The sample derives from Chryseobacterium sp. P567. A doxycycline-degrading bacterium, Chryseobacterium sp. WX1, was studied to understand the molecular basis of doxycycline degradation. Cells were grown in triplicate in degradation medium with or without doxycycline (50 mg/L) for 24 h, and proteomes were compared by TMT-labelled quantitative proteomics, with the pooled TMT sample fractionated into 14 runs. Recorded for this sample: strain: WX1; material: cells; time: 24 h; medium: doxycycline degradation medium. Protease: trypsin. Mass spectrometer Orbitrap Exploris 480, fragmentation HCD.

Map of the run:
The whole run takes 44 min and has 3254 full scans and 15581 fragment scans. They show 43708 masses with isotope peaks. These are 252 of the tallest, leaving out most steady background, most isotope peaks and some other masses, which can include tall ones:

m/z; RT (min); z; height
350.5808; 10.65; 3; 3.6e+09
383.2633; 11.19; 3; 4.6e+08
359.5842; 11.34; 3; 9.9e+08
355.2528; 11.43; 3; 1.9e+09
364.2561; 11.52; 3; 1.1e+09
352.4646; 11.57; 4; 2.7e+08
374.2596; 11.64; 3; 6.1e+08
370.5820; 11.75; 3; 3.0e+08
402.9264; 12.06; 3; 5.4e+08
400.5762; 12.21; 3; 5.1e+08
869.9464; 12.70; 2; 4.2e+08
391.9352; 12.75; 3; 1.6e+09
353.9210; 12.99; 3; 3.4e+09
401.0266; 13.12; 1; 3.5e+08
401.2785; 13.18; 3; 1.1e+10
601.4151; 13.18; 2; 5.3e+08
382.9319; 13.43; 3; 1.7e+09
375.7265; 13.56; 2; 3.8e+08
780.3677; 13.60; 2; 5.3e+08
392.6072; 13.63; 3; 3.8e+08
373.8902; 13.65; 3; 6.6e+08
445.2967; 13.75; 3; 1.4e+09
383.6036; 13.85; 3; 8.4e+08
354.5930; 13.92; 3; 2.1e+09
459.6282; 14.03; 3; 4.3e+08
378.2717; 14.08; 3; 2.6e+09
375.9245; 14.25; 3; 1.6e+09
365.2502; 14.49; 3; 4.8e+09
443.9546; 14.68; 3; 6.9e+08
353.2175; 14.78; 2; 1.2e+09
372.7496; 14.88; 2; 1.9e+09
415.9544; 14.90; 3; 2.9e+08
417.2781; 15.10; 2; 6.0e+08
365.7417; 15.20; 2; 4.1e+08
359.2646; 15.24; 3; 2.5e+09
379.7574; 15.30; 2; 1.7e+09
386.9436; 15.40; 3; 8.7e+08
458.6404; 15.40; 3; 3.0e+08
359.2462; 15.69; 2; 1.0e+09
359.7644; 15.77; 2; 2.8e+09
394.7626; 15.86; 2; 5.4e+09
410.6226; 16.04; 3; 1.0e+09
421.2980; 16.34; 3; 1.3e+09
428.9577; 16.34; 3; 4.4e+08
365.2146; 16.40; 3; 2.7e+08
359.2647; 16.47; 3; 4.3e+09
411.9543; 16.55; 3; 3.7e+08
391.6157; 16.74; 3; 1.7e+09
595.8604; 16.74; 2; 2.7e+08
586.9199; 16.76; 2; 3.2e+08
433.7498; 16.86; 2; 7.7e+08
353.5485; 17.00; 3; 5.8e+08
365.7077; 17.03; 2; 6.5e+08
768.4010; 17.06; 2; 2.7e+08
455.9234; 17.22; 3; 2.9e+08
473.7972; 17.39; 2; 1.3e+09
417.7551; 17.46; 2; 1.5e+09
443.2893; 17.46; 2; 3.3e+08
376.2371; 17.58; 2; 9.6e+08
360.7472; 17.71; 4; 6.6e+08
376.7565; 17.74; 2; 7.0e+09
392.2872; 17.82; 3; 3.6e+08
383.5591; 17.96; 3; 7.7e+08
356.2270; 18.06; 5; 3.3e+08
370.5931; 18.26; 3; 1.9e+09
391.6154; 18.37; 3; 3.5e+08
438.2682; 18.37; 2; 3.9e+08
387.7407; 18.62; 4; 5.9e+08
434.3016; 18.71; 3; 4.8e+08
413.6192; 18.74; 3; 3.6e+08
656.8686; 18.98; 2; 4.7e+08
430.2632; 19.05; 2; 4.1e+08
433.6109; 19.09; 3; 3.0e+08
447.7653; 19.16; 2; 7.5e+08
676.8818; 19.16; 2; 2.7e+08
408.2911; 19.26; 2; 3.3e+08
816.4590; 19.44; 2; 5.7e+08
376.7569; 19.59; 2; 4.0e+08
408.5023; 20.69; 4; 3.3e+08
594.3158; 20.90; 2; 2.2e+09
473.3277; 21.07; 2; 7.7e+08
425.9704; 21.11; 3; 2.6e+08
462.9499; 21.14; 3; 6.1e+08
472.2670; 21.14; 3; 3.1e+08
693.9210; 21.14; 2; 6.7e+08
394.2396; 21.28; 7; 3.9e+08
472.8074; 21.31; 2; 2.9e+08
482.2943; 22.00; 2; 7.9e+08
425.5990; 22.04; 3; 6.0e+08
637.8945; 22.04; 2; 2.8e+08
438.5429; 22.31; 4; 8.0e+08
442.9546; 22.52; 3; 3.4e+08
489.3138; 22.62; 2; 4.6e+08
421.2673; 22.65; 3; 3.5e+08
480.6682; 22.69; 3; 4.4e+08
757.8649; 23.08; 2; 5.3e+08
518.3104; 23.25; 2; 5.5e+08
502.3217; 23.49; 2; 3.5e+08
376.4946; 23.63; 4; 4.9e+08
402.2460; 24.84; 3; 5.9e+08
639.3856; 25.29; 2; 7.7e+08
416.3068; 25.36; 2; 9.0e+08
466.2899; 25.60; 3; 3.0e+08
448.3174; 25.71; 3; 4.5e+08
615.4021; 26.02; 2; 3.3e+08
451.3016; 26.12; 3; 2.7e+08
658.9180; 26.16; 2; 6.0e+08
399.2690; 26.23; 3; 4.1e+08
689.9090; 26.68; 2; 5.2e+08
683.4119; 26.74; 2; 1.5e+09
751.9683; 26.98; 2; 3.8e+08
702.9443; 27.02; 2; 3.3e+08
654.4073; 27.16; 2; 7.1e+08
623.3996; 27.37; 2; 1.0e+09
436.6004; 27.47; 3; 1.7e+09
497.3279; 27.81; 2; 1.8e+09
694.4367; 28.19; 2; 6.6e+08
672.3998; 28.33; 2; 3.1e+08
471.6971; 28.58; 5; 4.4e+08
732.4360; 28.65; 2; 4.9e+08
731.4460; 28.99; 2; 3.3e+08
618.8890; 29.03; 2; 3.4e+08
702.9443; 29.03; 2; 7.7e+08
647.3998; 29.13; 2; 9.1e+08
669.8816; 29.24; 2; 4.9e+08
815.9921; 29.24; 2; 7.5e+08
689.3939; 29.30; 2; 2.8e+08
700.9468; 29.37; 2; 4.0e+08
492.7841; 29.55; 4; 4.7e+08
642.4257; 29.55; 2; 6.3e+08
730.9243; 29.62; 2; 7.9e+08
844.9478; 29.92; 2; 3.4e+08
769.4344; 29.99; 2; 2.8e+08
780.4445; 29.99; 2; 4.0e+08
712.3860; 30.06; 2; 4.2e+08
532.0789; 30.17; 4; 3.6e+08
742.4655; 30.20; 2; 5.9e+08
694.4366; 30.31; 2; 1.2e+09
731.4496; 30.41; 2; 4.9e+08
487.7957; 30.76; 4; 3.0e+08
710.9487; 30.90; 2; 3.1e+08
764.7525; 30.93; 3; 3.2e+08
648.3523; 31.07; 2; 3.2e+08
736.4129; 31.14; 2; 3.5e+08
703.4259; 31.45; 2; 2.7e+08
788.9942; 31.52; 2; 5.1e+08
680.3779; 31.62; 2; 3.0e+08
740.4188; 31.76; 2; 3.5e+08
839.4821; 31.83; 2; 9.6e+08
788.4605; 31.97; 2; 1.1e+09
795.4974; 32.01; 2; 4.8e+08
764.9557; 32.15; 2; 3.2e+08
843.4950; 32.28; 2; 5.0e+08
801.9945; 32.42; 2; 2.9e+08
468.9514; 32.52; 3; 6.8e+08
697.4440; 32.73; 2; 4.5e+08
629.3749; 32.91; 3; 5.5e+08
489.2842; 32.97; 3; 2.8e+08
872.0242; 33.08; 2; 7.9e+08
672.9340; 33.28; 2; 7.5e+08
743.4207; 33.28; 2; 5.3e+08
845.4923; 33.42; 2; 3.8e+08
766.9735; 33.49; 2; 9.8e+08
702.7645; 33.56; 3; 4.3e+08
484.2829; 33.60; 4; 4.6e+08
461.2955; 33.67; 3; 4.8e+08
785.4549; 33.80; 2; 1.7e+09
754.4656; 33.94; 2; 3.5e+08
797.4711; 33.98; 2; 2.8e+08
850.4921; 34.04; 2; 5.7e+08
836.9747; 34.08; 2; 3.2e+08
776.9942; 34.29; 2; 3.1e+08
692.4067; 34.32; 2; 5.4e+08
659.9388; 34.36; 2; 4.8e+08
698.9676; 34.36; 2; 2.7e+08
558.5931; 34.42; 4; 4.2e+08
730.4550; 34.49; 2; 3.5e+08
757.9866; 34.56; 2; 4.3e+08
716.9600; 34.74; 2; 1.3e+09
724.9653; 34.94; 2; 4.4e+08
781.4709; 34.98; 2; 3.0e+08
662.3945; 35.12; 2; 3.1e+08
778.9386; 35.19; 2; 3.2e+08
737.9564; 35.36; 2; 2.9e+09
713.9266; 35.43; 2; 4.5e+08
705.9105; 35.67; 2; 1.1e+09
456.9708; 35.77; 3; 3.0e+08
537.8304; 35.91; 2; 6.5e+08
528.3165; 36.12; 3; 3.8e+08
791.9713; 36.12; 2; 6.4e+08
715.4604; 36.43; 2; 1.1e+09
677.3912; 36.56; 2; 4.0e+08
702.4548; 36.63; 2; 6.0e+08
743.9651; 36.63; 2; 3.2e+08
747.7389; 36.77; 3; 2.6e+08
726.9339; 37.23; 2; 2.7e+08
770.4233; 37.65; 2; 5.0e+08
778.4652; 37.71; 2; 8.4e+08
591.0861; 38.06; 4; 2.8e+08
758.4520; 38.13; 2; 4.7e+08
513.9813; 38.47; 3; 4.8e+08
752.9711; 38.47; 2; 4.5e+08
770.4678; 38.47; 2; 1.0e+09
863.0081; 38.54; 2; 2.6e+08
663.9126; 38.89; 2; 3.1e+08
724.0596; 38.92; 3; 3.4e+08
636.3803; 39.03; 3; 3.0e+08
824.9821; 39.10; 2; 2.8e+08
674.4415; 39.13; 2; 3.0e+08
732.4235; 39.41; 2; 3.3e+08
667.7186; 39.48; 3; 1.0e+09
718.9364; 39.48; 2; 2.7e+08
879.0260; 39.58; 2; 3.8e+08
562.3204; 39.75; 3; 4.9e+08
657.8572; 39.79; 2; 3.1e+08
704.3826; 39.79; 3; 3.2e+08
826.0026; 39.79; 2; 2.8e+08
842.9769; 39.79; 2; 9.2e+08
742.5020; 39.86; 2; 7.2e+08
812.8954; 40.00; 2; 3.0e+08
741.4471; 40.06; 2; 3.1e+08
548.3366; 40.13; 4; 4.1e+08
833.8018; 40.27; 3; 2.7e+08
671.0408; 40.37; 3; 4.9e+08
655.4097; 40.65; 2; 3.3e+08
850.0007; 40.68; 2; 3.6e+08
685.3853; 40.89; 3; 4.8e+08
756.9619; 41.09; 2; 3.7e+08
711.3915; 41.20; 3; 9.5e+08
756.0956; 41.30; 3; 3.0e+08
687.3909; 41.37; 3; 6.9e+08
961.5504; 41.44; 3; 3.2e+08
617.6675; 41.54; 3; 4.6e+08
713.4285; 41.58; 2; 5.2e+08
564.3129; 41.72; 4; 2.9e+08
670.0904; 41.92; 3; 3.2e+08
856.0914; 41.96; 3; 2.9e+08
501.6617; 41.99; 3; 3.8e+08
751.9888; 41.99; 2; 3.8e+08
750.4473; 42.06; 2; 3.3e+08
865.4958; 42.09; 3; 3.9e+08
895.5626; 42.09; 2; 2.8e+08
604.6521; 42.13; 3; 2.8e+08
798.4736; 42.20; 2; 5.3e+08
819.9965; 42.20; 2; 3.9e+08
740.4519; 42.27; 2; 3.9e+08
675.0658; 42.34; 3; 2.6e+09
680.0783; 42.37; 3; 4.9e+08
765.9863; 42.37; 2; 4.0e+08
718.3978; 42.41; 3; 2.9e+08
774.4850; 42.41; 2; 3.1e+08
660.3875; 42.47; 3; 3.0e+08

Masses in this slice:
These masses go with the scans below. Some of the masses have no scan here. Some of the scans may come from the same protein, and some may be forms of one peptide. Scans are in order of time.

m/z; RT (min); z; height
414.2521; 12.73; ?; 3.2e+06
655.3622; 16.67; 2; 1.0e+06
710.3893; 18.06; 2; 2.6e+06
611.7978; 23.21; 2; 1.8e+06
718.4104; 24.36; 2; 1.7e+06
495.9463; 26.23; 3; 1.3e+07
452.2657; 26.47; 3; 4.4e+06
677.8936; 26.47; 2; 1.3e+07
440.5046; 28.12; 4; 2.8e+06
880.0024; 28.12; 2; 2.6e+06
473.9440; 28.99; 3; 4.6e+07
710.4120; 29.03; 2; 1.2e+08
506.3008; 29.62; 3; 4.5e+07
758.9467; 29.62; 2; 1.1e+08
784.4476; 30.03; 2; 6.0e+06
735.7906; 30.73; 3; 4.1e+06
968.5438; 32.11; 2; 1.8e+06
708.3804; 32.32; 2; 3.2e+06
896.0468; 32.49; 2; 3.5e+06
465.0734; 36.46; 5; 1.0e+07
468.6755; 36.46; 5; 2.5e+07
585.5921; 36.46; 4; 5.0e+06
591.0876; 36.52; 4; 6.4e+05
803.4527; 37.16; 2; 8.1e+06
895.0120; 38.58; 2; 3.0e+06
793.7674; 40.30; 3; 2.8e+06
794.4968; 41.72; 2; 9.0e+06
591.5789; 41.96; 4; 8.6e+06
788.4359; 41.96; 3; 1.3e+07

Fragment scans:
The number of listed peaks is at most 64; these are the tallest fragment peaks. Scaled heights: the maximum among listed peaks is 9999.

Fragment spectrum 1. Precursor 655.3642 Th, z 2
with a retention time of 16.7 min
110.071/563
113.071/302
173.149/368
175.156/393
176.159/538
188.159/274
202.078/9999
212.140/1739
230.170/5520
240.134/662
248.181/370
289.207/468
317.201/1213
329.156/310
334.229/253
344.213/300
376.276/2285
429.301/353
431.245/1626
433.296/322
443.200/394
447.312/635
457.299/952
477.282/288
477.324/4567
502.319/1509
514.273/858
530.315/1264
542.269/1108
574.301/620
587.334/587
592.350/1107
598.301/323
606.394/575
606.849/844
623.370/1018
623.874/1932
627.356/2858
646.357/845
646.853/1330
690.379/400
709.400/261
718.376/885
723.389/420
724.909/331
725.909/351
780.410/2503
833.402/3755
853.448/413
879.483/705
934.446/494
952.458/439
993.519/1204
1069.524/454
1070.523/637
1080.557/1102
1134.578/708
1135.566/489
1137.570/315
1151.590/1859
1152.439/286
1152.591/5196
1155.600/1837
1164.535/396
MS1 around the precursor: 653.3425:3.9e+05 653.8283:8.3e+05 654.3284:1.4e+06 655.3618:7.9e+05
Matched peaks:
y1 +K[+229.1629]: 376.276
y2 +T: 477.324
y3 +D: 592.350
y4 +M: 723.389
y5 +G: 780.410
y6 +V: 879.483
y7 +N: 993.519
b1 +[+229.1629]-S: 317.201
b2 +N: 431.245
b3 +V: 530.315
b4 +G: 587.334
b5 +M: 718.376
b6 +D: 833.402
b7 +T: 934.446
a1: 289.207
a3: 502.319
a5: 690.379
p-18^2+: 646.357
p-17^2+: 646.853
tag ion: 230.170
Peptide candidates:
- [+229.1629]-SNVGMDTK[+229.1629] (0.99)
From: Outer membrane protein/protective antigen OMA87 (EU348_01455, A0A411DHR9, Chryseobacterium indologenes)

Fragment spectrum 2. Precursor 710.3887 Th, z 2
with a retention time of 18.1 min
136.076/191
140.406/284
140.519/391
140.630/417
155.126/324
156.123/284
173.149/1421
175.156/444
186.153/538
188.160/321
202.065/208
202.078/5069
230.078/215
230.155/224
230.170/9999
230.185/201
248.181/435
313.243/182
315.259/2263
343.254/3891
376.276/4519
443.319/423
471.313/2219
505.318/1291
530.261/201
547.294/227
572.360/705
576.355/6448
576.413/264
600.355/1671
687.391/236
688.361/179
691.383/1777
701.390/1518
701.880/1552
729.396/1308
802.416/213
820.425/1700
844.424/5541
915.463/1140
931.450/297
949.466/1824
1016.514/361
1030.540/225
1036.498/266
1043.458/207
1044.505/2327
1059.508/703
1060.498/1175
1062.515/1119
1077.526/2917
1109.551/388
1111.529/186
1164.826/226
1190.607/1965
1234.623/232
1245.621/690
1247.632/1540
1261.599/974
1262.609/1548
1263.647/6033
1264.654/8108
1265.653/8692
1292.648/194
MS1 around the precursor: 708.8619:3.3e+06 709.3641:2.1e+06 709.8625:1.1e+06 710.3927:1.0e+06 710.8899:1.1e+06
Matched peaks:
y1 +K[+229.1629]: 376.276
y2 +E: 505.318
y3 +A: 576.355
y4 +D: 691.383
y5 +E: 820.425
y6 +E: 949.466
y7 +Q: 1077.526
b1 +[+229.1629]-L: 343.254
b2 +Q: 471.313
b3 +E: 600.355
b4 +E: 729.396
b5 +D: 844.424
b6 +A: 915.463
b7 +E: 1044.505
y5-18: 802.416
y6-18: 931.450
y7-18: 1059.508
y7-17: 1060.498
y7-18^2+: 530.261
a1: 315.259
a2: 443.319
a3: 572.360
a7: 1016.514
p-18^2+: 701.390
p-17^2+: 701.880
tag ion: 230.170
Peptide candidates:
- [+229.1629]-LQEEDAEK[+229.1629] (0.99)
From: MBL fold metallo-hydrolase (EU348_21865, A0A411DTL2, Chryseobacterium indologenes)

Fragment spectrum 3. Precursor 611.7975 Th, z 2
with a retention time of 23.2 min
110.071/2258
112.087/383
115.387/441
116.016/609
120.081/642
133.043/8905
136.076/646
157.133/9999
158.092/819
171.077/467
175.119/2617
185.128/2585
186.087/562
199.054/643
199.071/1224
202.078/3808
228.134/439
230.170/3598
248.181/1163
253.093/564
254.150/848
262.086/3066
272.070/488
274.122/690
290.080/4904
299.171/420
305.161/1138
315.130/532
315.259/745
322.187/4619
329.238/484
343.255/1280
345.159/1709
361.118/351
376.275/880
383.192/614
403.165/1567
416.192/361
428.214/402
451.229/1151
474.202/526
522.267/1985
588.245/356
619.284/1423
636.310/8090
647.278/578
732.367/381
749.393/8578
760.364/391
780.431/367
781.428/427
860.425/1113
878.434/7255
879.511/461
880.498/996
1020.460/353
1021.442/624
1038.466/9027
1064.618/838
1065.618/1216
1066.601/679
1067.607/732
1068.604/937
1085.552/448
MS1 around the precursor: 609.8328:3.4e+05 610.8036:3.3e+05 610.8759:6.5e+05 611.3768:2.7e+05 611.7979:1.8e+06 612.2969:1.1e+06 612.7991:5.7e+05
Matched peaks:
y1 +R: 175.119
y2 +F: 322.187
y3 +E: 451.229
y4 +A: 522.267
y5 +N: 636.310
y6 +I: 749.393
y7 +E: 878.434
y8 +C[+57.0215]: 1038.466
b2 +AL: 185.128
b3 +C[+57.0215]: 345.159
b4 +E: 474.202
y1-17: 158.092
y2-17: 305.161
y5-17: 619.284
y6-17: 732.367
y7-18: 860.425
y8-18: 1020.460
y8-17: 1021.442
a2: 157.133
NA internal: 186.087
IN internal: 228.134
C[+57.0215]E-28 internal: 262.086
C[+57.0215]E-18 internal: 272.070
LC[+57.0215] internal: 274.122
C[+57.0215]E internal: 290.080
INA internal: 299.171
NAE internal: 315.130
LC[+57.0215]E internal: 403.165
EINA internal: 428.214
imm(R-17): 112.087
imm(F): 120.081
imm(C(cam)): 133.043
Peptide candidates:
- ALC[+57.0215]EINAEFR (0.99)
From: Small ribosomal subunit protein uS9 (rpsI, A0A411DHU6, Chryseobacterium indologenes)

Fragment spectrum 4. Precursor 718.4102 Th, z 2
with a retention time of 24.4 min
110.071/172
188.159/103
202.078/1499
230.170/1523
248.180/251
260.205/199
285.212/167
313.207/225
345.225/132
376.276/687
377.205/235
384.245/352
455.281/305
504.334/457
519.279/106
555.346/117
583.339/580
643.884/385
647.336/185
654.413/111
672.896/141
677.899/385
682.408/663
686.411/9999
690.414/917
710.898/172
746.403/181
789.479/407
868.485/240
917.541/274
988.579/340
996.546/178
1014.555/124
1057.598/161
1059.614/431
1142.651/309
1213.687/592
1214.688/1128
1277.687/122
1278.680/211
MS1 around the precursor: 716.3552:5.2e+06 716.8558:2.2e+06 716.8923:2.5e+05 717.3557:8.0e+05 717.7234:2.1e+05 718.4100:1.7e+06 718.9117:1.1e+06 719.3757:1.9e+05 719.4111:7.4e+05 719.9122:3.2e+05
Matched peaks:
y1 +K[+229.1629]: 376.276
y2 +Q: 504.334
y3 +W: 690.414
y4 +V: 789.479
y5 +Q: 917.541
y6 +A: 988.579
y7 +A: 1059.614
b1 +[+229.1629]-M[+15.9949]: 377.205
b3 +AA: 519.279
b4 +Q: 647.336
b5 +V: 746.403
b2-64: 384.245
b3-64: 455.281
b4-64: 583.339
b5-64: 682.408
b6-64: 868.485
b7-64: 996.546
p-64^2+: 686.411
tag ion: 230.170
Peptide candidates:
- [+229.1629]-M[+15.9949]AAQVWQK[+229.1629] (0.99)
From: Tetratricopeptide repeat protein (EU348_01945, A0A411DI06, Chryseobacterium indologenes)

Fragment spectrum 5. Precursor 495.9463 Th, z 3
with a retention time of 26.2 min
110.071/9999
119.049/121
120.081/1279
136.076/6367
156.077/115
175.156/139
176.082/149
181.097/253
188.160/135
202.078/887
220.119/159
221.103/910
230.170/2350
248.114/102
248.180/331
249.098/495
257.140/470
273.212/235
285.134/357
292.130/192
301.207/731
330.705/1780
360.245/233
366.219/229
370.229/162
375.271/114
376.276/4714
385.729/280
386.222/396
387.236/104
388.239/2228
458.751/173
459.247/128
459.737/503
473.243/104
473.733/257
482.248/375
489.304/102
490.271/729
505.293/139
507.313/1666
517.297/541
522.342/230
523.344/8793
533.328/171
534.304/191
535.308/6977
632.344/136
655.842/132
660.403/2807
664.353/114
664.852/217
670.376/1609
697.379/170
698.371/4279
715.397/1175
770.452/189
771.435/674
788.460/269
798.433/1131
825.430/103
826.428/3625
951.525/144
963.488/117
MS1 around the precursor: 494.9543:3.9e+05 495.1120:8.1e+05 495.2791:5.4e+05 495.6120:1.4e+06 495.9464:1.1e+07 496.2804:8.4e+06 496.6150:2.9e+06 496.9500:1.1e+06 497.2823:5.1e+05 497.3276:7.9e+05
Matched peaks:
y1 +K[+229.1629]: 376.276
y2 +F: 523.344
y3 +H: 660.403
y3^2+: 330.705
y4 +Q: 788.460
y5 +Y: 951.525
b1 +[+229.1629]-A: 301.207
b2 +S: 388.239
b3 +F: 535.308
b4 +Y: 698.371
b5 +Q: 826.428
b6 +H: 963.488
b6^2+: 482.248
y4-18: 770.452
y4-17: 771.435
y4-17^2+: 386.222
b2-18: 370.229
b3-18: 517.297
b6-18^2+: 473.243
b6-17^2+: 473.733
a1: 273.212
a2: 360.245
a3: 507.313
a4: 670.376
a5: 798.433
p-17^3+: 490.271
HF-28 internal: 257.140
HF internal: 285.134
YQ internal: 292.130
imm(H): 110.071
imm(F): 120.081
imm(Y): 136.076
tag ion: 230.170
Peptide candidates:
- [+229.1629]-ASFYQHFK[+229.1629] (0.99)
From: TetR/AcrR family transcriptional regulator (EG352_01145, A0AAD1DTQ2, Chryseobacterium indologenes)

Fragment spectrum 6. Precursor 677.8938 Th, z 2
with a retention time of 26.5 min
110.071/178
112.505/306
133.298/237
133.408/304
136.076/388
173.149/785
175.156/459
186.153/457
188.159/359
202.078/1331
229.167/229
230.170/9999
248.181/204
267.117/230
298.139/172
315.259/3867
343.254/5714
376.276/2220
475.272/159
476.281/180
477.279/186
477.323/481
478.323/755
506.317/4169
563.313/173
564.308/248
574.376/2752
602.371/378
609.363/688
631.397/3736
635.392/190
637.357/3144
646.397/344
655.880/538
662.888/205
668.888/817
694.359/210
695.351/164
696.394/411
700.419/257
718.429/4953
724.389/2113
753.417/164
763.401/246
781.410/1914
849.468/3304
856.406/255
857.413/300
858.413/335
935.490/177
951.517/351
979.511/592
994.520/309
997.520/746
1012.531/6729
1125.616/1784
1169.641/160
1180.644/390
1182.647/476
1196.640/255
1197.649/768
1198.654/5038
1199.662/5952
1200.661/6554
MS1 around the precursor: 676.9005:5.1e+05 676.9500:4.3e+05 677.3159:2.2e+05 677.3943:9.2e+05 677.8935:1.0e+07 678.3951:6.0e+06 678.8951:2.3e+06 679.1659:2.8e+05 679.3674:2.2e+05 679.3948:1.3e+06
Matched peaks:
y1 +K[+229.1629]: 376.276
y2 +T: 477.323
y3 +P: 574.376
y4 +G: 631.397
y5 +S: 718.429
y6 +M: 849.468
y7 +Y: 1012.531
b1 +[+229.1629]-I: 343.254
b2 +Y: 506.317
b3 +M: 637.357
b4 +S: 724.389
b5 +G: 781.410
b7 +PT: 979.511
y5-18: 700.419
y7-18: 994.520
b5-18: 763.401
a1: 315.259
a2: 478.323
a3: 609.363
a4: 696.394
a5: 753.417
a7: 951.517
p-18^2+: 668.888
imm(Y): 136.076
tag ion: 230.170
Peptide candidates:
- [+229.1629]-IYMSGPTK[+229.1629] (0.99)
From: MBL fold metallo-hydrolase (EU348_21865, A0A411DTL2, Chryseobacterium indologenes)

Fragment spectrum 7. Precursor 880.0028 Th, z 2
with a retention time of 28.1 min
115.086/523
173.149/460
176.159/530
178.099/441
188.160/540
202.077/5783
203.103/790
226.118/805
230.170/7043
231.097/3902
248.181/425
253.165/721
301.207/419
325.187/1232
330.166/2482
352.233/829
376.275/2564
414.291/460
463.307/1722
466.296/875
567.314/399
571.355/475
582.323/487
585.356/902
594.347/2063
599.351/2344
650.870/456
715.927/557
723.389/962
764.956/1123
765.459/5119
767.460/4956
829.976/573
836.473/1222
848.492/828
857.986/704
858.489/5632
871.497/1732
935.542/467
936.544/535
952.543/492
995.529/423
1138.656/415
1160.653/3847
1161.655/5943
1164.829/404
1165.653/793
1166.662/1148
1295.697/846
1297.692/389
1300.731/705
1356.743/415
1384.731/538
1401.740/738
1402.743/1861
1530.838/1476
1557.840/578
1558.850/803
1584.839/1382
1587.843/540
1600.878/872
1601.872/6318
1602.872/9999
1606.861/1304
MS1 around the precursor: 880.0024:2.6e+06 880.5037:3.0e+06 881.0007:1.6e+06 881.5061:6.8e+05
Matched peaks:
y1 +K[+229.1629]: 376.275
y2 +S: 463.307
y3 +M: 594.347
y4 +E: 723.389
y5 +L: 836.473
y6 +V: 935.542
y8 +PQ: 1160.653
y11^2+ +VLR: 764.956
b2 +TE: 231.097
b3 +V: 330.166
b5 +LR: 599.351
b10: 1165.653
b5-17: 582.323
a2: 203.103
a5: 571.355
PQV internal: 325.187
PQVLE internal: 567.314
tag ion: 230.170
y6 13C: 936.544
Peptide candidates:
- TEVLRPQVLEMSK[+229.1629] (0.99)
From: asparagine synthase (glutamine-hydrolyzing) (EU348_15350, A0A411DQ89, Chryseobacterium indologenes)

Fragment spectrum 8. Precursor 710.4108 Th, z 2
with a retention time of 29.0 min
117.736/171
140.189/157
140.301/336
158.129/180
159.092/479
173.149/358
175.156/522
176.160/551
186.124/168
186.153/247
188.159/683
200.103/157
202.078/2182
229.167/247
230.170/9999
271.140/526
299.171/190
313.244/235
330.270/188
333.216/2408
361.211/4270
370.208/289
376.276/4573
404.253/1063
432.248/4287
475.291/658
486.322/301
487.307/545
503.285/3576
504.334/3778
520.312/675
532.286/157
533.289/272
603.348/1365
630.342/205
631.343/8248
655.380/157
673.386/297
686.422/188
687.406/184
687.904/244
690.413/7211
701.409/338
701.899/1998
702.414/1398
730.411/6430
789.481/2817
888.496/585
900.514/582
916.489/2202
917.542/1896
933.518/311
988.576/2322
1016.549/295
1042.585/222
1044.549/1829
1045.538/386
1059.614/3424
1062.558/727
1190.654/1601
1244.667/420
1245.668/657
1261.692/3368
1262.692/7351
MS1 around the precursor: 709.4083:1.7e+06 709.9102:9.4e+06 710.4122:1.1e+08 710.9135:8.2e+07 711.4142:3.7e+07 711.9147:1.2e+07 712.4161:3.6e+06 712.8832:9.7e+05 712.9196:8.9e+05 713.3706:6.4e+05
Relative to scan 4, the neutral mass is about 16.00 Da lighter. Recurring here: that scan's y1, y2, y3, y4, y5, y6 and y7. Moved by the same mass: that scan's b1 to 361.211, b3 to 503.285, b4 to 631.343, b5 to 730.411.
Matched peaks:
y1 +K[+229.1629]: 376.276
y2 +Q: 504.334
y3 +W: 690.413
y4 +V: 789.481
y5 +Q: 917.542
y6 +A: 988.576
y7 +A: 1059.614
b1 +[+229.1629]-M: 361.211
b2 +A: 432.248
b3 +A: 503.285
b4 +Q: 631.343
b5 +V: 730.411
b6 +W: 916.489
b7 +Q: 1044.549
y2-18: 486.322
y2-17: 487.307
y3-17: 673.386
y5-17: 900.514
y7-17: 1042.585
a1: 333.216
a2: 404.253
a3: 475.291
a4: 603.348
a5: 702.414
a6: 888.496
a7: 1016.549
p-18^2+: 701.409
p-17^2+: 701.899
AQ internal: 200.103
AAQ internal: 271.140
AQV internal: 299.171
AAQV internal: 370.208
imm(W): 159.092
tag ion: 230.170
Peptide candidates:
- [+229.1629]-MAAQVWQK[+229.1629] (0.99)
From: Tetratricopeptide repeat protein (EU348_01945, A0A411DI06, Chryseobacterium indologenes)

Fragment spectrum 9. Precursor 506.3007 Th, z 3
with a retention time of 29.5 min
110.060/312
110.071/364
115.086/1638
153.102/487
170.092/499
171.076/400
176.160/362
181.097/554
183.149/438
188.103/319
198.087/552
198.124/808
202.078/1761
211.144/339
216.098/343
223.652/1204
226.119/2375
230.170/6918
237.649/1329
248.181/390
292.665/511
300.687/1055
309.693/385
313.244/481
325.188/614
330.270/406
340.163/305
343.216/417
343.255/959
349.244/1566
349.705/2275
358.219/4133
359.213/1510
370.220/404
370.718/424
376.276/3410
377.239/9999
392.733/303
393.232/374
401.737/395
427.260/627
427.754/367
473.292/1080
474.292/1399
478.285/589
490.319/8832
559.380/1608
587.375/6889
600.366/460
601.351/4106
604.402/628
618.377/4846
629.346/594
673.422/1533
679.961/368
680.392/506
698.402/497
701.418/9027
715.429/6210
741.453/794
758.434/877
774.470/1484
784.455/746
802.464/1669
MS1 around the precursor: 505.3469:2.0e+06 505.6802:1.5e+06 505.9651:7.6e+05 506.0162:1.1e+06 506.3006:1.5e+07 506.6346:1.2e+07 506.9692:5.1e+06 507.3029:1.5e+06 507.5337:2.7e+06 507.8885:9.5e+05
Matched peaks:
y1 +K[+229.1629]: 376.276
y2 +N: 490.319
y3 +Q: 618.377
y3^2+: 309.693
y4 +P: 715.429
y4^2+: 358.219
b1 +[+229.1629]-F: 377.239
b2 +P: 474.292
b3 +L: 587.375
b4 +N: 701.418
b5 +T: 802.464
y2-17: 473.292
y3-18: 600.366
y3-17: 601.351
y4-17: 698.402
y4-17^2+: 349.705
b5-18: 784.455
a1: 349.244
a3: 559.380
a4: 673.422
a5: 774.470
PL-28 internal: 183.149
NT-28 internal: 188.103
NT-18 internal: 198.087
PQ-28 internal: 198.124
PL internal: 211.144
NT internal: 216.098
PQ internal: 226.119
PLN internal: 325.188
PQN internal: 340.163
tag ion: 230.170
Peptide candidates:
- [+229.1629]-FPLNTPQNK[+229.1629] (0.99)
From: asparagine synthase (glutamine-hydrolyzing) (EU348_15350, A0A411DQ89, Chryseobacterium indologenes)

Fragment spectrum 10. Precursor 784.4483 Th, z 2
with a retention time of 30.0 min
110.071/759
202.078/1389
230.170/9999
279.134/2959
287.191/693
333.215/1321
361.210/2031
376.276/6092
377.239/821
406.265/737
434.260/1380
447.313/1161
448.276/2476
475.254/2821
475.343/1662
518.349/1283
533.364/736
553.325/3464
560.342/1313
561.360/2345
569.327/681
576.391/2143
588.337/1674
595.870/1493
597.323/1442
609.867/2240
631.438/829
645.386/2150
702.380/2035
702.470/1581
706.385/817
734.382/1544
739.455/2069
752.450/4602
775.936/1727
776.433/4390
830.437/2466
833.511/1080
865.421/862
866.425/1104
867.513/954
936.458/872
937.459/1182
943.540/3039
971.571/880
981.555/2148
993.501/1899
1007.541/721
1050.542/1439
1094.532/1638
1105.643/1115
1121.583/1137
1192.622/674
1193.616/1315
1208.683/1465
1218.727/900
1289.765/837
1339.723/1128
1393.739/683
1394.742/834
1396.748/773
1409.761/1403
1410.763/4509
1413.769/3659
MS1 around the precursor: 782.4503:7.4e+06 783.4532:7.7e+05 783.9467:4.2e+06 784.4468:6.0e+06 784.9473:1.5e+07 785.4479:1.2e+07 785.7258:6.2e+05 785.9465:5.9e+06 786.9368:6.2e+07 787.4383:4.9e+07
Matched peaks:
y1 +K[+229.1629]: 376.276
y2 +A: 447.313
y3 +A: 518.349
y4 +L: 631.438
y5 +A: 702.470
y6 +M: 833.511
b1 +[+229.1629]-G: 287.191
b2 +F: 434.260
b3 +Y: 597.323
b4 +H: 734.382
b5 +M: 865.421
b6 +A: 936.458
a2: 406.265
a3: 569.327
a4: 706.385
imm(H): 110.071
tag ion: 230.170
b5 13C: 866.425
b6 13C: 937.459
Peptide candidates:
- [+229.1629]-GFYHMALAAK[+229.1629] via the M+1 peak (0.99)
From: Glycerol acyltransferase (EU348_03815, A0A411DJ14, Chryseobacterium indologenes)

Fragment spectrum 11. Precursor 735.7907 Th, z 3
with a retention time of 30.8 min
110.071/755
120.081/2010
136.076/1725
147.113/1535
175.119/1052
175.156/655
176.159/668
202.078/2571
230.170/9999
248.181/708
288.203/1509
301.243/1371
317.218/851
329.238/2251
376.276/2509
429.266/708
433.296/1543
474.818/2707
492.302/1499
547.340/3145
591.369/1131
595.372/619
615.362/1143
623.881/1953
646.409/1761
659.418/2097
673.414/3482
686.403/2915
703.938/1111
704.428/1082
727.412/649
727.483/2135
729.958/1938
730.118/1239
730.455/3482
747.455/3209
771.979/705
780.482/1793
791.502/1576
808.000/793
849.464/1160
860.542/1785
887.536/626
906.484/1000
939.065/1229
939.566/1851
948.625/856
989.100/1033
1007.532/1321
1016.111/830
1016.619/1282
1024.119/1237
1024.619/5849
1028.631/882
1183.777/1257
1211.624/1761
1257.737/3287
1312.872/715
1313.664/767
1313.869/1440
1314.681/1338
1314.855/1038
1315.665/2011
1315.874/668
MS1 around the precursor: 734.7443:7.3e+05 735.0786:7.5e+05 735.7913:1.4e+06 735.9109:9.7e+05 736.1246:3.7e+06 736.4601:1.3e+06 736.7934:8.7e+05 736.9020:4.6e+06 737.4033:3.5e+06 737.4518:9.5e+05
Matched peaks:
y1 +K[+229.1629]: 376.276
y2 +G: 433.296
y3 +N: 547.340
y4 +V: 646.409
y5 +T: 747.455
y6 +I: 860.542
y11: 1257.737
y12^2+ +K[+229.1629]: 808.000
y14^2+ +YV: 939.065
b1 +[+229.1629]-V: 329.238
b2 +Y: 492.302
b3 +V: 591.369
b4 +K[+229.1629]: 948.625
b4^2+: 474.818
b7^2+ +PGS: 595.372
b8^2+ +G: 623.881
b9^2+ +V: 673.414
b10^2+ +I: 729.958
b11^2+ +T: 780.482
b8-17^2+: 615.362
a1: 301.243
p-17^3+: 730.118
imm(Y): 136.076
tag ion: 230.170
y14^2+ 13C: 939.566
Peptide candidates:
- [+229.1629]-VYVK[+229.1629]PGSGVITVNGK[+229.1629] (0.99)
From: Small ribosomal subunit protein uS9 (rpsI, A0A411DHU6, Chryseobacterium indologenes)

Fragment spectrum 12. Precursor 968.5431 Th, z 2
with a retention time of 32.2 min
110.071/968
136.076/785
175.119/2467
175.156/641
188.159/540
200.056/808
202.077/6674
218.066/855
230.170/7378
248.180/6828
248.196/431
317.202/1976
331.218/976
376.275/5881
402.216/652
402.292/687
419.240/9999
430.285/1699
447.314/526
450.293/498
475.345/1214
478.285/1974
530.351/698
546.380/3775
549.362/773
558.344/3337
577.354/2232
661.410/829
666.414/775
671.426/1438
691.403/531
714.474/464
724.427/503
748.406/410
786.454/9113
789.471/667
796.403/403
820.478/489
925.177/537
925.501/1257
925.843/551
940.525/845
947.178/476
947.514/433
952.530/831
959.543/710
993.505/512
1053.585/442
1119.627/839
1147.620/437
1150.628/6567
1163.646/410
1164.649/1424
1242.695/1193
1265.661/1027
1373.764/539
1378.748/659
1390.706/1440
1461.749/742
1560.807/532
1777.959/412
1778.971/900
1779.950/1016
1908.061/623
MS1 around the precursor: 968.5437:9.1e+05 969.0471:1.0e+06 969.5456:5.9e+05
Matched peaks:
y1 +K[+229.1629]: 376.275
y2 +V: 475.345
y3 +A: 546.380
y4 +D: 661.410
y5 +Q: 789.471
y6 +Y: 952.530
y7 +T: 1053.585
y8 +P: 1150.628
y9 +D: 1265.661
y10 +L: 1378.748
b1 +[+229.1629]-S: 317.202
b2 +L: 430.285
b3 +Q: 558.344
b4 +L: 671.426
b5 +D: 786.454
b8 +PTY: 1147.620
b10 +QD: 1390.706
b11 +A: 1461.749
b12 +V: 1560.807
a2: 402.292
a3: 530.351
a8: 1119.627
p-18^2+: 959.543
imm(Y): 136.076
tag ion: 230.170
Peptide candidates:
- [+229.1629]-SLQLDPTYQDAVK[+229.1629] (0.99)
From: Tetratricopeptide repeat protein (EU348_01945, A0A411DI06, Chryseobacterium indologenes)

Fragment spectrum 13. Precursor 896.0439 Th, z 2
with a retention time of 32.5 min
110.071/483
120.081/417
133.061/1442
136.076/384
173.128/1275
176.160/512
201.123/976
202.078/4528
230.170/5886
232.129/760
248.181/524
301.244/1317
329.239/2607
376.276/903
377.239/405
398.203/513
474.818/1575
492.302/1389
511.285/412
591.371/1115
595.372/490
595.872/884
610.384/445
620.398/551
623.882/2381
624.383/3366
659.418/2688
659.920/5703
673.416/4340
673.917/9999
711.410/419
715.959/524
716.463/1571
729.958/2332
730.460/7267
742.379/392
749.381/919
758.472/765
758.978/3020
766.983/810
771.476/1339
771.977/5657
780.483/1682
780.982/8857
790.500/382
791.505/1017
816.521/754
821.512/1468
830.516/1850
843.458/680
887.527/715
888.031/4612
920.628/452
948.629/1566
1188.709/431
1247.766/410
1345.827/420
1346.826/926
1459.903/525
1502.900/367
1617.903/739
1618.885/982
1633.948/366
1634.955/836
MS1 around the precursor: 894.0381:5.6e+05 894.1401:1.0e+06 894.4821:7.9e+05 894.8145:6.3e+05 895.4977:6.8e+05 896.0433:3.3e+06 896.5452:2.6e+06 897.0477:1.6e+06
Relative to scan 11, this peptide measures about 414.28 Da lighter. Recurring here: scan 11's b2, b3, b4, b7^2+, b8^2+, b9^2+, b10^2+ and b11^2+. Shifted by that mass: scan 11's y3 to 133.061 (y1 here), y4 to 232.129 (y2 here), y11 to 843.458 (y9 here).
Matched peaks:
y1 +N: 133.061
y2 +V: 232.129
y9: 843.458
b1 +[+229.1629]-V: 329.239
b2 +Y: 492.302
b3 +V: 591.371
b4 +K[+229.1629]: 948.629
b7^2+ +PGS: 595.372
b8^2+ +G: 623.882
b9 +V: 1345.827
b9^2+: 673.416
b10^2+ +I: 729.958
b11^2+ +T: 780.483
b11-18^2+: 771.476
a1: 301.244
a4: 920.628
p-17^2+: 887.527
PGSGV internal: 398.203
PGSGVI internal: 511.285
YVK[+229.1629] internal: 620.398
imm(Y): 136.076
tag ion: 230.170
b8^2+ 13C: 624.383
Peptide candidates:
- [+229.1629]-VYVK[+229.1629]PGSGVITVN (0.99)
From: Small ribosomal subunit protein uS9 (rpsI, A0A411DHU6, Chryseobacterium indologenes)

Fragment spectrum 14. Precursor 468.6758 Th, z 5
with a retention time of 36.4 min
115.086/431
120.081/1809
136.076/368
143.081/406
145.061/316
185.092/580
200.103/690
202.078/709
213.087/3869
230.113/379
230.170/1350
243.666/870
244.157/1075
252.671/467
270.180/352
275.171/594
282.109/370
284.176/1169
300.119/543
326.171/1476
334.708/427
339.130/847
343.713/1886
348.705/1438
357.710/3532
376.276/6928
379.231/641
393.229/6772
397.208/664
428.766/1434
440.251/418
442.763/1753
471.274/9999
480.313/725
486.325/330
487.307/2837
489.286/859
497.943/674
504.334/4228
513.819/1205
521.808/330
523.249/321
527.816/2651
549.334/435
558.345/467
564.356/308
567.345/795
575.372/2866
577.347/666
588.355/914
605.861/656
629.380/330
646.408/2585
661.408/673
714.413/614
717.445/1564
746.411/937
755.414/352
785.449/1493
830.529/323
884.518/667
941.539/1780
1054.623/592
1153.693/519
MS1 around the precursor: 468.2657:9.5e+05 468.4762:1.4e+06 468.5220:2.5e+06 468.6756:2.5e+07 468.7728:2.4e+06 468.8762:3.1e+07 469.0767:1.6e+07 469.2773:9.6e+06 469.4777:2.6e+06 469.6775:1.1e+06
Matched peaks:
y1 +K[+229.1629]: 376.276
y2 +Q: 504.334
y2^2+: 252.671
y3 +A: 575.372
y4 +A: 646.408
y5 +A: 717.445
y6 +L: 830.529
y8^2+ +PD: 521.808
b2 +[+229.1629]-LH: 480.313
b3 +S: 567.345
b3^2+: 284.176
b4 +F: 714.413
b4^2+: 357.710
b5 +A: 785.449
b5^2+: 393.229
b6 +V: 884.518
b6^2+: 442.763
b7 +G: 941.539
b7^2+: 471.274
b8 +L: 1054.623
b8^2+: 527.816
b9 +V: 1153.693
b9^2+: 577.347
b10^2+ +G: 605.861
b13^2+ +SPD: 755.414
y2-18: 486.325
y2-17: 487.307
y2-17^2+: 244.157
y3-17: 558.345
y4-17: 629.380
b3-18: 549.334
b3-18^2+: 275.171
b4-18^2+: 348.705
b13-18^2+: 746.411
AA-28 internal: 115.086
AA internal: 143.081
GS internal: 145.061
SP internal: 185.092
AQ internal: 200.103
PD internal: 213.087
VGL internal: 270.180
SPD-18 internal: 282.109
SPD internal: 300.119
PDL internal: 326.171
PDLA internal: 397.208
imm(F): 120.081
tag ion: 230.170
Peptide candidates:
- [+229.1629]-LHSFAVGLVGSPDLAAAQK[+229.1629] (0.99)
From: asparagine synthase (glutamine-hydrolyzing) (EU348_15350, A0A411DQ89, Chryseobacterium indologenes)

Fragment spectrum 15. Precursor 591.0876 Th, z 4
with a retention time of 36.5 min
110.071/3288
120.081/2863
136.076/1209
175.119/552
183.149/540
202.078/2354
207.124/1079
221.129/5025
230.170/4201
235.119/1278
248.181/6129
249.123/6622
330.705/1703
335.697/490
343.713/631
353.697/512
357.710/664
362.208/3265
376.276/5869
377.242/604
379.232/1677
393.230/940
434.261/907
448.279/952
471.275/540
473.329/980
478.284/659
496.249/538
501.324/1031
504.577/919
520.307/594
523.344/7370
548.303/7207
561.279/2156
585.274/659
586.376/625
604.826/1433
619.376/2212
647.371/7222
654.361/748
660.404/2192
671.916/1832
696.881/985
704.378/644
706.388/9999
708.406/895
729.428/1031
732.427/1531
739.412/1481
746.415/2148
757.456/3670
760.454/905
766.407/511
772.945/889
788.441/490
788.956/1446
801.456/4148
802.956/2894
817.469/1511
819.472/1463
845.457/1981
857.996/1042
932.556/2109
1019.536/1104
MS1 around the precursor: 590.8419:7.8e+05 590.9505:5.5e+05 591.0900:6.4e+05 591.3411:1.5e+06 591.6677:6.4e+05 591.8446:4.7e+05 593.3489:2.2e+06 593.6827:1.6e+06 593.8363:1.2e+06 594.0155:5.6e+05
Matched peaks:
y1 +K[+229.1629]: 376.276
y10^2+: 604.826
y11^2+ +V: 654.361
y13^2+ +GL: 739.412
b4^2+: 357.710
b5^2+ +A: 393.230
b7^2+ +VG: 471.275
b13^2+: 766.407
imm(H): 110.071
imm(F): 120.081
tag ion: 230.170
Peptide candidates:
- [+229.1629]-LHSFAVGLVGSPDLAAAQK[+229.1629], carrying a sodium ion in place of a proton (+21.982 Da) at an undetermined site (0.40)
- another sequence or form (0.60)
From: asparagine synthase (glutamine-hydrolyzing) (EU348_15350, A0A411DQ89, Chryseobacterium indologenes), if the peptide is right

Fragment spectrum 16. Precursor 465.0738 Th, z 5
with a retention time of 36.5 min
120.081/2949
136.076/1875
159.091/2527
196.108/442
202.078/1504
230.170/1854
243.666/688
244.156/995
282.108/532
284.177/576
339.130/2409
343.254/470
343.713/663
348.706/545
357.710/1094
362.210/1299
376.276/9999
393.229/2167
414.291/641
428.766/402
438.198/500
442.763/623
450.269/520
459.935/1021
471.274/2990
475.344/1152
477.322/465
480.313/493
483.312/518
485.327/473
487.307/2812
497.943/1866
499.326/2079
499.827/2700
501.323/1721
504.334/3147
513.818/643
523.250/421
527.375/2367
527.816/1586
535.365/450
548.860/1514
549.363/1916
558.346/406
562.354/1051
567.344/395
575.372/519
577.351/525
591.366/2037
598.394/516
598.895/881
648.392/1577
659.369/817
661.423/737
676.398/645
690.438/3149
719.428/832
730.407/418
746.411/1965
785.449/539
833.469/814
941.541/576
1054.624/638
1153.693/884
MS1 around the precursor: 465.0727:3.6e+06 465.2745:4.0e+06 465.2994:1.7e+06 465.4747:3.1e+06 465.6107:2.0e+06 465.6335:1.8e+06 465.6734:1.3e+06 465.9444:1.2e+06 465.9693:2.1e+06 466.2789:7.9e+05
Relative to scan 14, the neutral mass is about 18.01 Da lighter. Recurring here: that scan's b7^2+, b8, b8^2+, b9, b9^2+, y1, y2 and y3. Shifted by that mass, divided by the ion's charge: that scan's b13^2+ to 746.411.
Matched peaks:
y1 +K[+229.1629]: 376.276
y2 +Q: 504.334
y3 +A: 575.372
b1 +[+229.1629]-L: 343.254
b2 +H: 480.313
b3 +S: 567.344
b3^2+: 284.177
b4^2+ +F: 357.710
b5 +A: 785.449
b5^2+: 393.229
b6^2+ +V: 442.763
b7 +G: 941.541
b7^2+: 471.274
b8 +L: 1054.624
b8^2+: 527.816
b9 +V: 1153.693
b9^2+: 577.351
b13^2+: 746.411
y2-17: 487.307
y2-17^2+: 244.156
y3-17: 558.346
b4-18^2+: 348.706
S[-18.0106]PD internal: 282.108
GS[-18.0106]PD internal: 339.130
imm(F): 120.081
tag ion: 230.170
Peptide candidates:
- [+229.1629]-LHSFAVGLVGS[-18.0106]PDLAAAQK[+229.1629] (0.60)
- [+229.1629]-LHSFAVGLVGSPD[-18.0106]LAAAQK[+229.1629] (0.30)
- another sequence or form (0.10)
Same sequence; the site is what is uncertain.
From: asparagine synthase (glutamine-hydrolyzing) (EU348_15350, A0A411DQ89, Chryseobacterium indologenes)

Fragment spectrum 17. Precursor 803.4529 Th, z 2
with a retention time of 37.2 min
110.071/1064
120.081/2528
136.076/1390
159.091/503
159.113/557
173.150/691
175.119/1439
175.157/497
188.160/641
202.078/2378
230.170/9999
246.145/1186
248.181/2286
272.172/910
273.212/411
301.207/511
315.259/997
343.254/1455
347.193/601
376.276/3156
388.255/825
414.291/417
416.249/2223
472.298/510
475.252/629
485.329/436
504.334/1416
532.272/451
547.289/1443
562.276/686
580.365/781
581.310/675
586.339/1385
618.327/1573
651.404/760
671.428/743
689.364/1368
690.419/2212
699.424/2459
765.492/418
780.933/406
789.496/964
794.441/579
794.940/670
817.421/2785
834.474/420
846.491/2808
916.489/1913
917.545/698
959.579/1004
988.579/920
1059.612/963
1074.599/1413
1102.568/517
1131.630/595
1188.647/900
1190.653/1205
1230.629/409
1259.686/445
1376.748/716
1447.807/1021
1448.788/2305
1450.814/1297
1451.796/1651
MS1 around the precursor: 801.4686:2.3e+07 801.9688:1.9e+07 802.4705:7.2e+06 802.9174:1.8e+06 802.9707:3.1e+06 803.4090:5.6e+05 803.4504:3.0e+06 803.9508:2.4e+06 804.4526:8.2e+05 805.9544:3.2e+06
Relative to scan 8, the neutral mass is about 186.08 Da heavier. Recurring here: that scan's y1, y2, y3, y5, y6 and y7. Shifted by that mass: that scan's b1 to 547.289 (b2 here), b2 to 618.327 (b3 here), b3 to 689.364 (b4 here), b4 to 817.421 (b5 here), b5 to 916.489 (b6 here).
Matched peaks:
y1 +K[+229.1629]: 376.276
y2 +Q: 504.334
y3 +W: 690.419
y5 +QV: 917.545
y6 +A: 988.579
y7 +A: 1059.612
y8 +M: 1190.653
b1 +[+229.1629]-W: 416.249
b2 +M: 547.289
b3 +A: 618.327
b4 +A: 689.364
b5 +Q: 817.421
b6 +V: 916.489
b7 +W: 1102.568
b8 +Q: 1230.629
a1: 388.255
p-18^2+: 794.441
p-17^2+: 794.940
imm(W): 159.091
tag ion: 230.170
Peptide candidates:
- [+229.1629]-WMAAQVWQK[+229.1629] (0.99)
From: Tetratricopeptide repeat protein (EU348_01945, A0A411DI06, Chryseobacterium indologenes)

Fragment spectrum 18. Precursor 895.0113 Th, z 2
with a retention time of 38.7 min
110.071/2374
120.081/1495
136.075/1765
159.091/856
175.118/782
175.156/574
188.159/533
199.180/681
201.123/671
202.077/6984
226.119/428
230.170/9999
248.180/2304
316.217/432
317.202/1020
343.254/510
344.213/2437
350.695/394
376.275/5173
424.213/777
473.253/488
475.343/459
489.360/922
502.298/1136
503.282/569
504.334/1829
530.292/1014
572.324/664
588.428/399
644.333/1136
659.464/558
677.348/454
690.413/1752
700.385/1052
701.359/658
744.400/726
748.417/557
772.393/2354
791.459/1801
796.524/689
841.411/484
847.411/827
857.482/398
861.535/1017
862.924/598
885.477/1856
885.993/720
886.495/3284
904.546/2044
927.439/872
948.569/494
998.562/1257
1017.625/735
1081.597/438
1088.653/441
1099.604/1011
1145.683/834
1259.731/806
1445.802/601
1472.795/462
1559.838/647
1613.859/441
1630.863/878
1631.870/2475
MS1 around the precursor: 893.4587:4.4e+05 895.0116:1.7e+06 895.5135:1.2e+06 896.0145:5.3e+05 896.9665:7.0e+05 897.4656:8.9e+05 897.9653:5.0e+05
Matched peaks:
y1 +K[+229.1629]: 376.275
y2 +Q: 504.334
y3 +W: 690.413
y4 +T: 791.459
y5 +L: 904.546
y6 +I: 1017.625
y8 +GA: 1145.683
y9 +N: 1259.731
y10 +W: 1445.802
b1 +[+229.1629]-N: 344.213
b2 +W: 530.292
b3 +N: 644.333
b4 +G: 701.359
b5 +A: 772.393
b6 +I: 885.477
b7 +L: 998.562
b8 +T: 1099.604
b8-18: 1081.597
a1: 316.217
a2: 502.298
a5: 744.400
a6: 857.482
p-17^2+: 886.495
imm(W): 159.091
tag ion: 230.170
Peptide candidates:
- [+229.1629]-NWNGAILTWQK[+229.1629] (0.99)
From: Tetratricopeptide repeat protein (EU348_01945, A0A411DI06, Chryseobacterium indologenes)

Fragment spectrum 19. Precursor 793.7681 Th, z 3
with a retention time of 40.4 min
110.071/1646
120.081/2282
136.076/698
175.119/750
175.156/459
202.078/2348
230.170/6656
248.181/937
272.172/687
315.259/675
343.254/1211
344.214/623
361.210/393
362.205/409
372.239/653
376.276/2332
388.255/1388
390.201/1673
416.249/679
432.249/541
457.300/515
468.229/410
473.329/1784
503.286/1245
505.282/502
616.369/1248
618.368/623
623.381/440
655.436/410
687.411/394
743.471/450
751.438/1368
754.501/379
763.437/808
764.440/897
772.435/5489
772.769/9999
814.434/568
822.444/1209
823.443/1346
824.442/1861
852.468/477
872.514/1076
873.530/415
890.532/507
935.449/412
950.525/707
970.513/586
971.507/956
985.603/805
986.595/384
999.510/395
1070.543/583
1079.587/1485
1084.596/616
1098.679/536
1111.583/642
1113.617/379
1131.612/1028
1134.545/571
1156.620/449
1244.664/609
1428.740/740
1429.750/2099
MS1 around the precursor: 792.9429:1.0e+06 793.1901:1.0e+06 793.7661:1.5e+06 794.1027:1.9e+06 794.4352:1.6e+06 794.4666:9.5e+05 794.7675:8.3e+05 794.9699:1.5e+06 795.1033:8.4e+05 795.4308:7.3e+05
Matched peaks:
y1 +R: 175.119
y2 +P: 272.172
y4 +NK[+229.1629]: 743.471
y4^2+: 372.239
y5 +E: 872.514
y6 +L: 985.603
y7 +L: 1098.679
y8^2+ +F: 623.381
y10^2+ +GA: 687.411
y12^2+ +GA: 751.438
y14^2+ +SD: 852.468
b1 +[+229.1629]-W: 416.249
b6: 935.449
b9 +AGA: 1134.545
b5-64: 814.434
b8-64: 999.510
b9-64: 1070.543
a1: 388.255
p-64^3+: 772.435
imm(F): 120.081
tag ion: 230.170
p-64^3+ 13C: 772.769
Peptide candidates:
- [+229.1629]-WM[+15.9949]LSDGAGAFLLENK[+229.1629]PR (0.99)
From: StlD/DarB family beta-ketosynthase (EU348_12810, A0A411DNR3, Chryseobacterium indologenes)

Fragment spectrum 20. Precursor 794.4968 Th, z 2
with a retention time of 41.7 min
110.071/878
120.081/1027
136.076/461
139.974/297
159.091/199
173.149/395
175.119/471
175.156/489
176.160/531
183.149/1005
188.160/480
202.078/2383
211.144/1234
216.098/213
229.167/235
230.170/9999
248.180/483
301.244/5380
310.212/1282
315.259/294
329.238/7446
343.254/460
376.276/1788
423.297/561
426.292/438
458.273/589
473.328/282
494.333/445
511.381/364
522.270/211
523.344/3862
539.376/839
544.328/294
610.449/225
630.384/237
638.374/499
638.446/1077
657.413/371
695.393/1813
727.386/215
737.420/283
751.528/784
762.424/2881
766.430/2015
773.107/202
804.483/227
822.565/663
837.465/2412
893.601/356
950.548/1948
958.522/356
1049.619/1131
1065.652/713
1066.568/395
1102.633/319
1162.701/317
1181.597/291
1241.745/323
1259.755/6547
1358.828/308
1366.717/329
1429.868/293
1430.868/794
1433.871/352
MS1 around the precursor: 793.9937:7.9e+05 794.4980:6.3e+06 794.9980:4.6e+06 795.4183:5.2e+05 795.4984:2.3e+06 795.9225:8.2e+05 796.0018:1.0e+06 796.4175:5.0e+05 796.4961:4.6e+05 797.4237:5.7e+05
Matched peaks:
y1 +K[+229.1629]: 376.276
y2 +F: 523.344
y3 +D: 638.374
y4 +G: 695.393
y5 +A: 766.430
y6 +A: 837.465
y7 +L: 950.548
y8 +V: 1049.619
y9 +I: 1162.701
y10 +P: 1259.755
y10^2+: 630.384
b1 +[+229.1629]-V: 329.238
b2 +P: 426.292
b3 +I: 539.376
b4 +V: 638.446
b5 +L: 751.528
b6 +A: 822.565
b7 +A: 893.601
b9 +GD: 1065.652
y10-18: 1241.745
a1: 301.244
a3: 511.381
a4: 610.449
PI-28 internal: 183.149
PI internal: 211.144
PIV internal: 310.212
PIVL internal: 423.297
PIVLA internal: 494.333
imm(F): 120.081
tag ion: 230.170
Peptide candidates:
- [+229.1629]-VPIVLAAGDFK[+229.1629] (0.99)
From: Glycerol acyltransferase (EU348_03815, A0A411DJ14, Chryseobacterium indologenes)

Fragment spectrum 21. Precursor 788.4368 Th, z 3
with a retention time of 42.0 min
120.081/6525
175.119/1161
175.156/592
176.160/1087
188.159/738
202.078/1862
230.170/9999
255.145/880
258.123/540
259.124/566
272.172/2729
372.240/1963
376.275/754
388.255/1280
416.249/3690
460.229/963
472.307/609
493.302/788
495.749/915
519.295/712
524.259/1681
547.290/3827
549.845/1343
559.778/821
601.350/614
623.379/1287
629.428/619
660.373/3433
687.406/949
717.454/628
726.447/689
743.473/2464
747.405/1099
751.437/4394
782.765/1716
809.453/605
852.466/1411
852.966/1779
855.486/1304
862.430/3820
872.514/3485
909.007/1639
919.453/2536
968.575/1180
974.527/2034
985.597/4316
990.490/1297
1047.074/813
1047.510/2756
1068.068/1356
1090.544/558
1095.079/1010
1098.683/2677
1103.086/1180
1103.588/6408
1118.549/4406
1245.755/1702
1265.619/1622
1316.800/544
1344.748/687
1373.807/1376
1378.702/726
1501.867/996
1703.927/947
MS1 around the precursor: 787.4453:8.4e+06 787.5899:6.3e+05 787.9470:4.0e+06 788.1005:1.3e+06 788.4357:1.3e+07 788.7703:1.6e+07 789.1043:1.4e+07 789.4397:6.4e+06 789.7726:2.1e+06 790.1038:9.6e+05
Compared with scan 19, the neutral mass is about 15.99 Da lighter. The peaks in common include that scan's y4^2+, y5, y6, y7, y8^2+, y10^2+, y12^2+ and y14^2+. Moved by the same mass: scan 19's b6 to 919.453, b9 to 1118.549.
Matched peaks:
y1 +R: 175.119
y2 +P: 272.172
y3 +K[+229.1629]: 629.428
y4 +N: 743.473
y4^2+: 372.240
y5 +E: 872.514
y6 +L: 985.597
y6^2+: 493.302
y7 +L: 1098.683
y7^2+: 549.845
y8 +F: 1245.755
y8^2+: 623.379
y10 +GA: 1373.807
y10^2+: 687.406
y12 +GA: 1501.867
y12^2+: 751.437
y14 +SD: 1703.927
y14^2+: 852.466
y15^2+ +L: 909.007
y16^2+ +M: 974.527
b1 +[+229.1629]-W: 416.249
b2 +M: 547.290
b3 +L: 660.373
b4 +S: 747.405
b5 +D: 862.430
b6 +G: 919.453
b7 +A: 990.490
b8 +G: 1047.510
b9 +A: 1118.549
b10 +F: 1265.619
b11 +L: 1378.702
y2-17: 255.145
y4-17: 726.447
y5-17: 855.486
y6-17: 968.575
a1: 388.255
a2: 519.295
p-17^3+: 782.765
NK[+229.1629] internal: 472.307
ENK[+229.1629] internal: 601.350
imm(F): 120.081
tag ion: 230.170
y14^2+ 13C: 852.966
Peptide candidates:
- [+229.1629]-WMLSDGAGAFLLENK[+229.1629]PR (0.99)
From: StlD/DarB family beta-ketosynthase (EU348_12810, A0A411DNR3, Chryseobacterium indologenes)

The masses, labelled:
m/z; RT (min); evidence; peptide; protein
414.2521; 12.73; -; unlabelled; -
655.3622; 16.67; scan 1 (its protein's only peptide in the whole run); [+229.1629]-SNVGMDTK[+229.1629]; Outer membrane protein/protective antigen OMA87 (A0A411DHR9) (rests on one peptide)
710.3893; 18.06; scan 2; [+229.1629]-LQEEDAEK[+229.1629]; MBL fold metallo-hydrolase (A0A411DTL2)
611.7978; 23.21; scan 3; ALC[+57.0215]EINAEFR; rpsI
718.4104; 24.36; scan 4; [+229.1629]-M[+15.9949]AAQVWQK[+229.1629]; Tetratricopeptide repeat protein (A0A411DI06)
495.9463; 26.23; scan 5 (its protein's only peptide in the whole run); [+229.1629]-ASFYQHFK[+229.1629]; TetR/AcrR family transcriptional regulator (A0AAD1DTQ2) (rests on one peptide)
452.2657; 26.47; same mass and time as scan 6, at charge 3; [+229.1629]-IYMSGPTK[+229.1629]; MBL fold metallo-hydrolase (A0A411DTL2)
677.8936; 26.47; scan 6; [+229.1629]-IYMSGPTK[+229.1629]; MBL fold metallo-hydrolase (A0A411DTL2)
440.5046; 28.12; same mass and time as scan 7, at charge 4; TEVLRPQVLEMSK[+229.1629]; asparagine synthase (glutamine-hydrolyzing) (A0A411DQ89)
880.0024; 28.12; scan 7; TEVLRPQVLEMSK[+229.1629]; asparagine synthase (glutamine-hydrolyzing) (A0A411DQ89)
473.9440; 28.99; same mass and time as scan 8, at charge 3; [+229.1629]-MAAQVWQK[+229.1629]; Tetratricopeptide repeat protein (A0A411DI06)
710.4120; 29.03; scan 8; [+229.1629]-MAAQVWQK[+229.1629]; Tetratricopeptide repeat protein (A0A411DI06)
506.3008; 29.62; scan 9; [+229.1629]-FPLNTPQNK[+229.1629]; asparagine synthase (glutamine-hydrolyzing) (A0A411DQ89)
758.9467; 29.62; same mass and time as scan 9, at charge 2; [+229.1629]-FPLNTPQNK[+229.1629]; asparagine synthase (glutamine-hydrolyzing) (A0A411DQ89)
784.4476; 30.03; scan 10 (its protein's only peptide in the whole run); [+229.1629]-GFYHMALAAK[+229.1629] via the M+1 peak; Glycerol acyltransferase (A0A411DJ14) (rests on one peptide)
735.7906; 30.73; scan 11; [+229.1629]-VYVK[+229.1629]PGSGVITVNGK[+229.1629]; rpsI
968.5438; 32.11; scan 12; [+229.1629]-SLQLDPTYQDAVK[+229.1629]; Tetratricopeptide repeat protein (A0A411DI06)
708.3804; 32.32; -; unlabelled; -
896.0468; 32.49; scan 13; [+229.1629]-VYVK[+229.1629]PGSGVITVN; rpsI
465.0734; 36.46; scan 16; [+229.1629]-LHSFAVGLVGS[-18.0106]PDLAAAQK[+229.1629] (site uncertain); asparagine synthase (glutamine-hydrolyzing) (A0A411DQ89)
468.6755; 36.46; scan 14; [+229.1629]-LHSFAVGLVGSPDLAAAQK[+229.1629]; asparagine synthase (glutamine-hydrolyzing) (A0A411DQ89)
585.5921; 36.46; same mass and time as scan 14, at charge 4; [+229.1629]-LHSFAVGLVGSPDLAAAQK[+229.1629]; asparagine synthase (glutamine-hydrolyzing) (A0A411DQ89)
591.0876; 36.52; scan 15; [+229.1629]-LHSFAVGLVGSPDLAAAQK[+229.1629], carrying a sodium ion in place of a proton (+21.982 Da) at an undetermined site (only a guess); asparagine synthase (glutamine-hydrolyzing) (A0A411DQ89), if the peptide is right
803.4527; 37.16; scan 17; [+229.1629]-WMAAQVWQK[+229.1629]; Tetratricopeptide repeat protein (A0A411DI06)
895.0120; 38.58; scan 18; [+229.1629]-NWNGAILTWQK[+229.1629]; Tetratricopeptide repeat protein (A0A411DI06)
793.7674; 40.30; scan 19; [+229.1629]-WM[+15.9949]LSDGAGAFLLENK[+229.1629]PR; StlD/DarB family beta-ketosynthase (A0A411DNR3)
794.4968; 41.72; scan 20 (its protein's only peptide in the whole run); [+229.1629]-VPIVLAAGDFK[+229.1629]; Glycerol acyltransferase (A0A411DJ14) (rests on one peptide)
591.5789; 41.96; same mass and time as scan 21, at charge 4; [+229.1629]-WMLSDGAGAFLLENK[+229.1629]PR; StlD/DarB family beta-ketosynthase (A0A411DNR3)
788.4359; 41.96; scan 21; [+229.1629]-WMLSDGAGAFLLENK[+229.1629]PR; StlD/DarB family beta-ketosynthase (A0A411DNR3)

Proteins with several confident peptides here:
- Scans 2 and 6: 2 peptides of MBL fold metallo-hydrolase (EU348_21865, A0A411DTL2, Chryseobacterium indologenes). These scans cover residues 85-92 and 105-112 of its 459 residues.
- Scans 3, 11 and 13: 3 peptides of Small ribosomal subunit protein uS9 (rpsI, A0A411DHU6, Chryseobacterium indologenes). These scans cover residues 17-31 and 84-93 of its 128 residues.
- Scans 4, 8, 12, 17 and 18: 4 peptides of Tetratricopeptide repeat protein (EU348_01945, A0A411DI06, Chryseobacterium indologenes). These scans cover residues 213-221, 444-454 and 531-543 of its 550 residues.
- Scans 7, 9, 14 and 16: 3 peptides of asparagine synthase (glutamine-hydrolyzing) (EU348_15350, A0A411DQ89, Chryseobacterium indologenes). These scans cover residues 14-26, 268-286 and 487-495 of its 555 residues. Scan 15 may belong here too.
- Scans 10 and 20: 2 peptides of Glycerol acyltransferase (EU348_03815, A0A411DJ14, Chryseobacterium indologenes). These scans cover residues 121-141 of its 198 residues.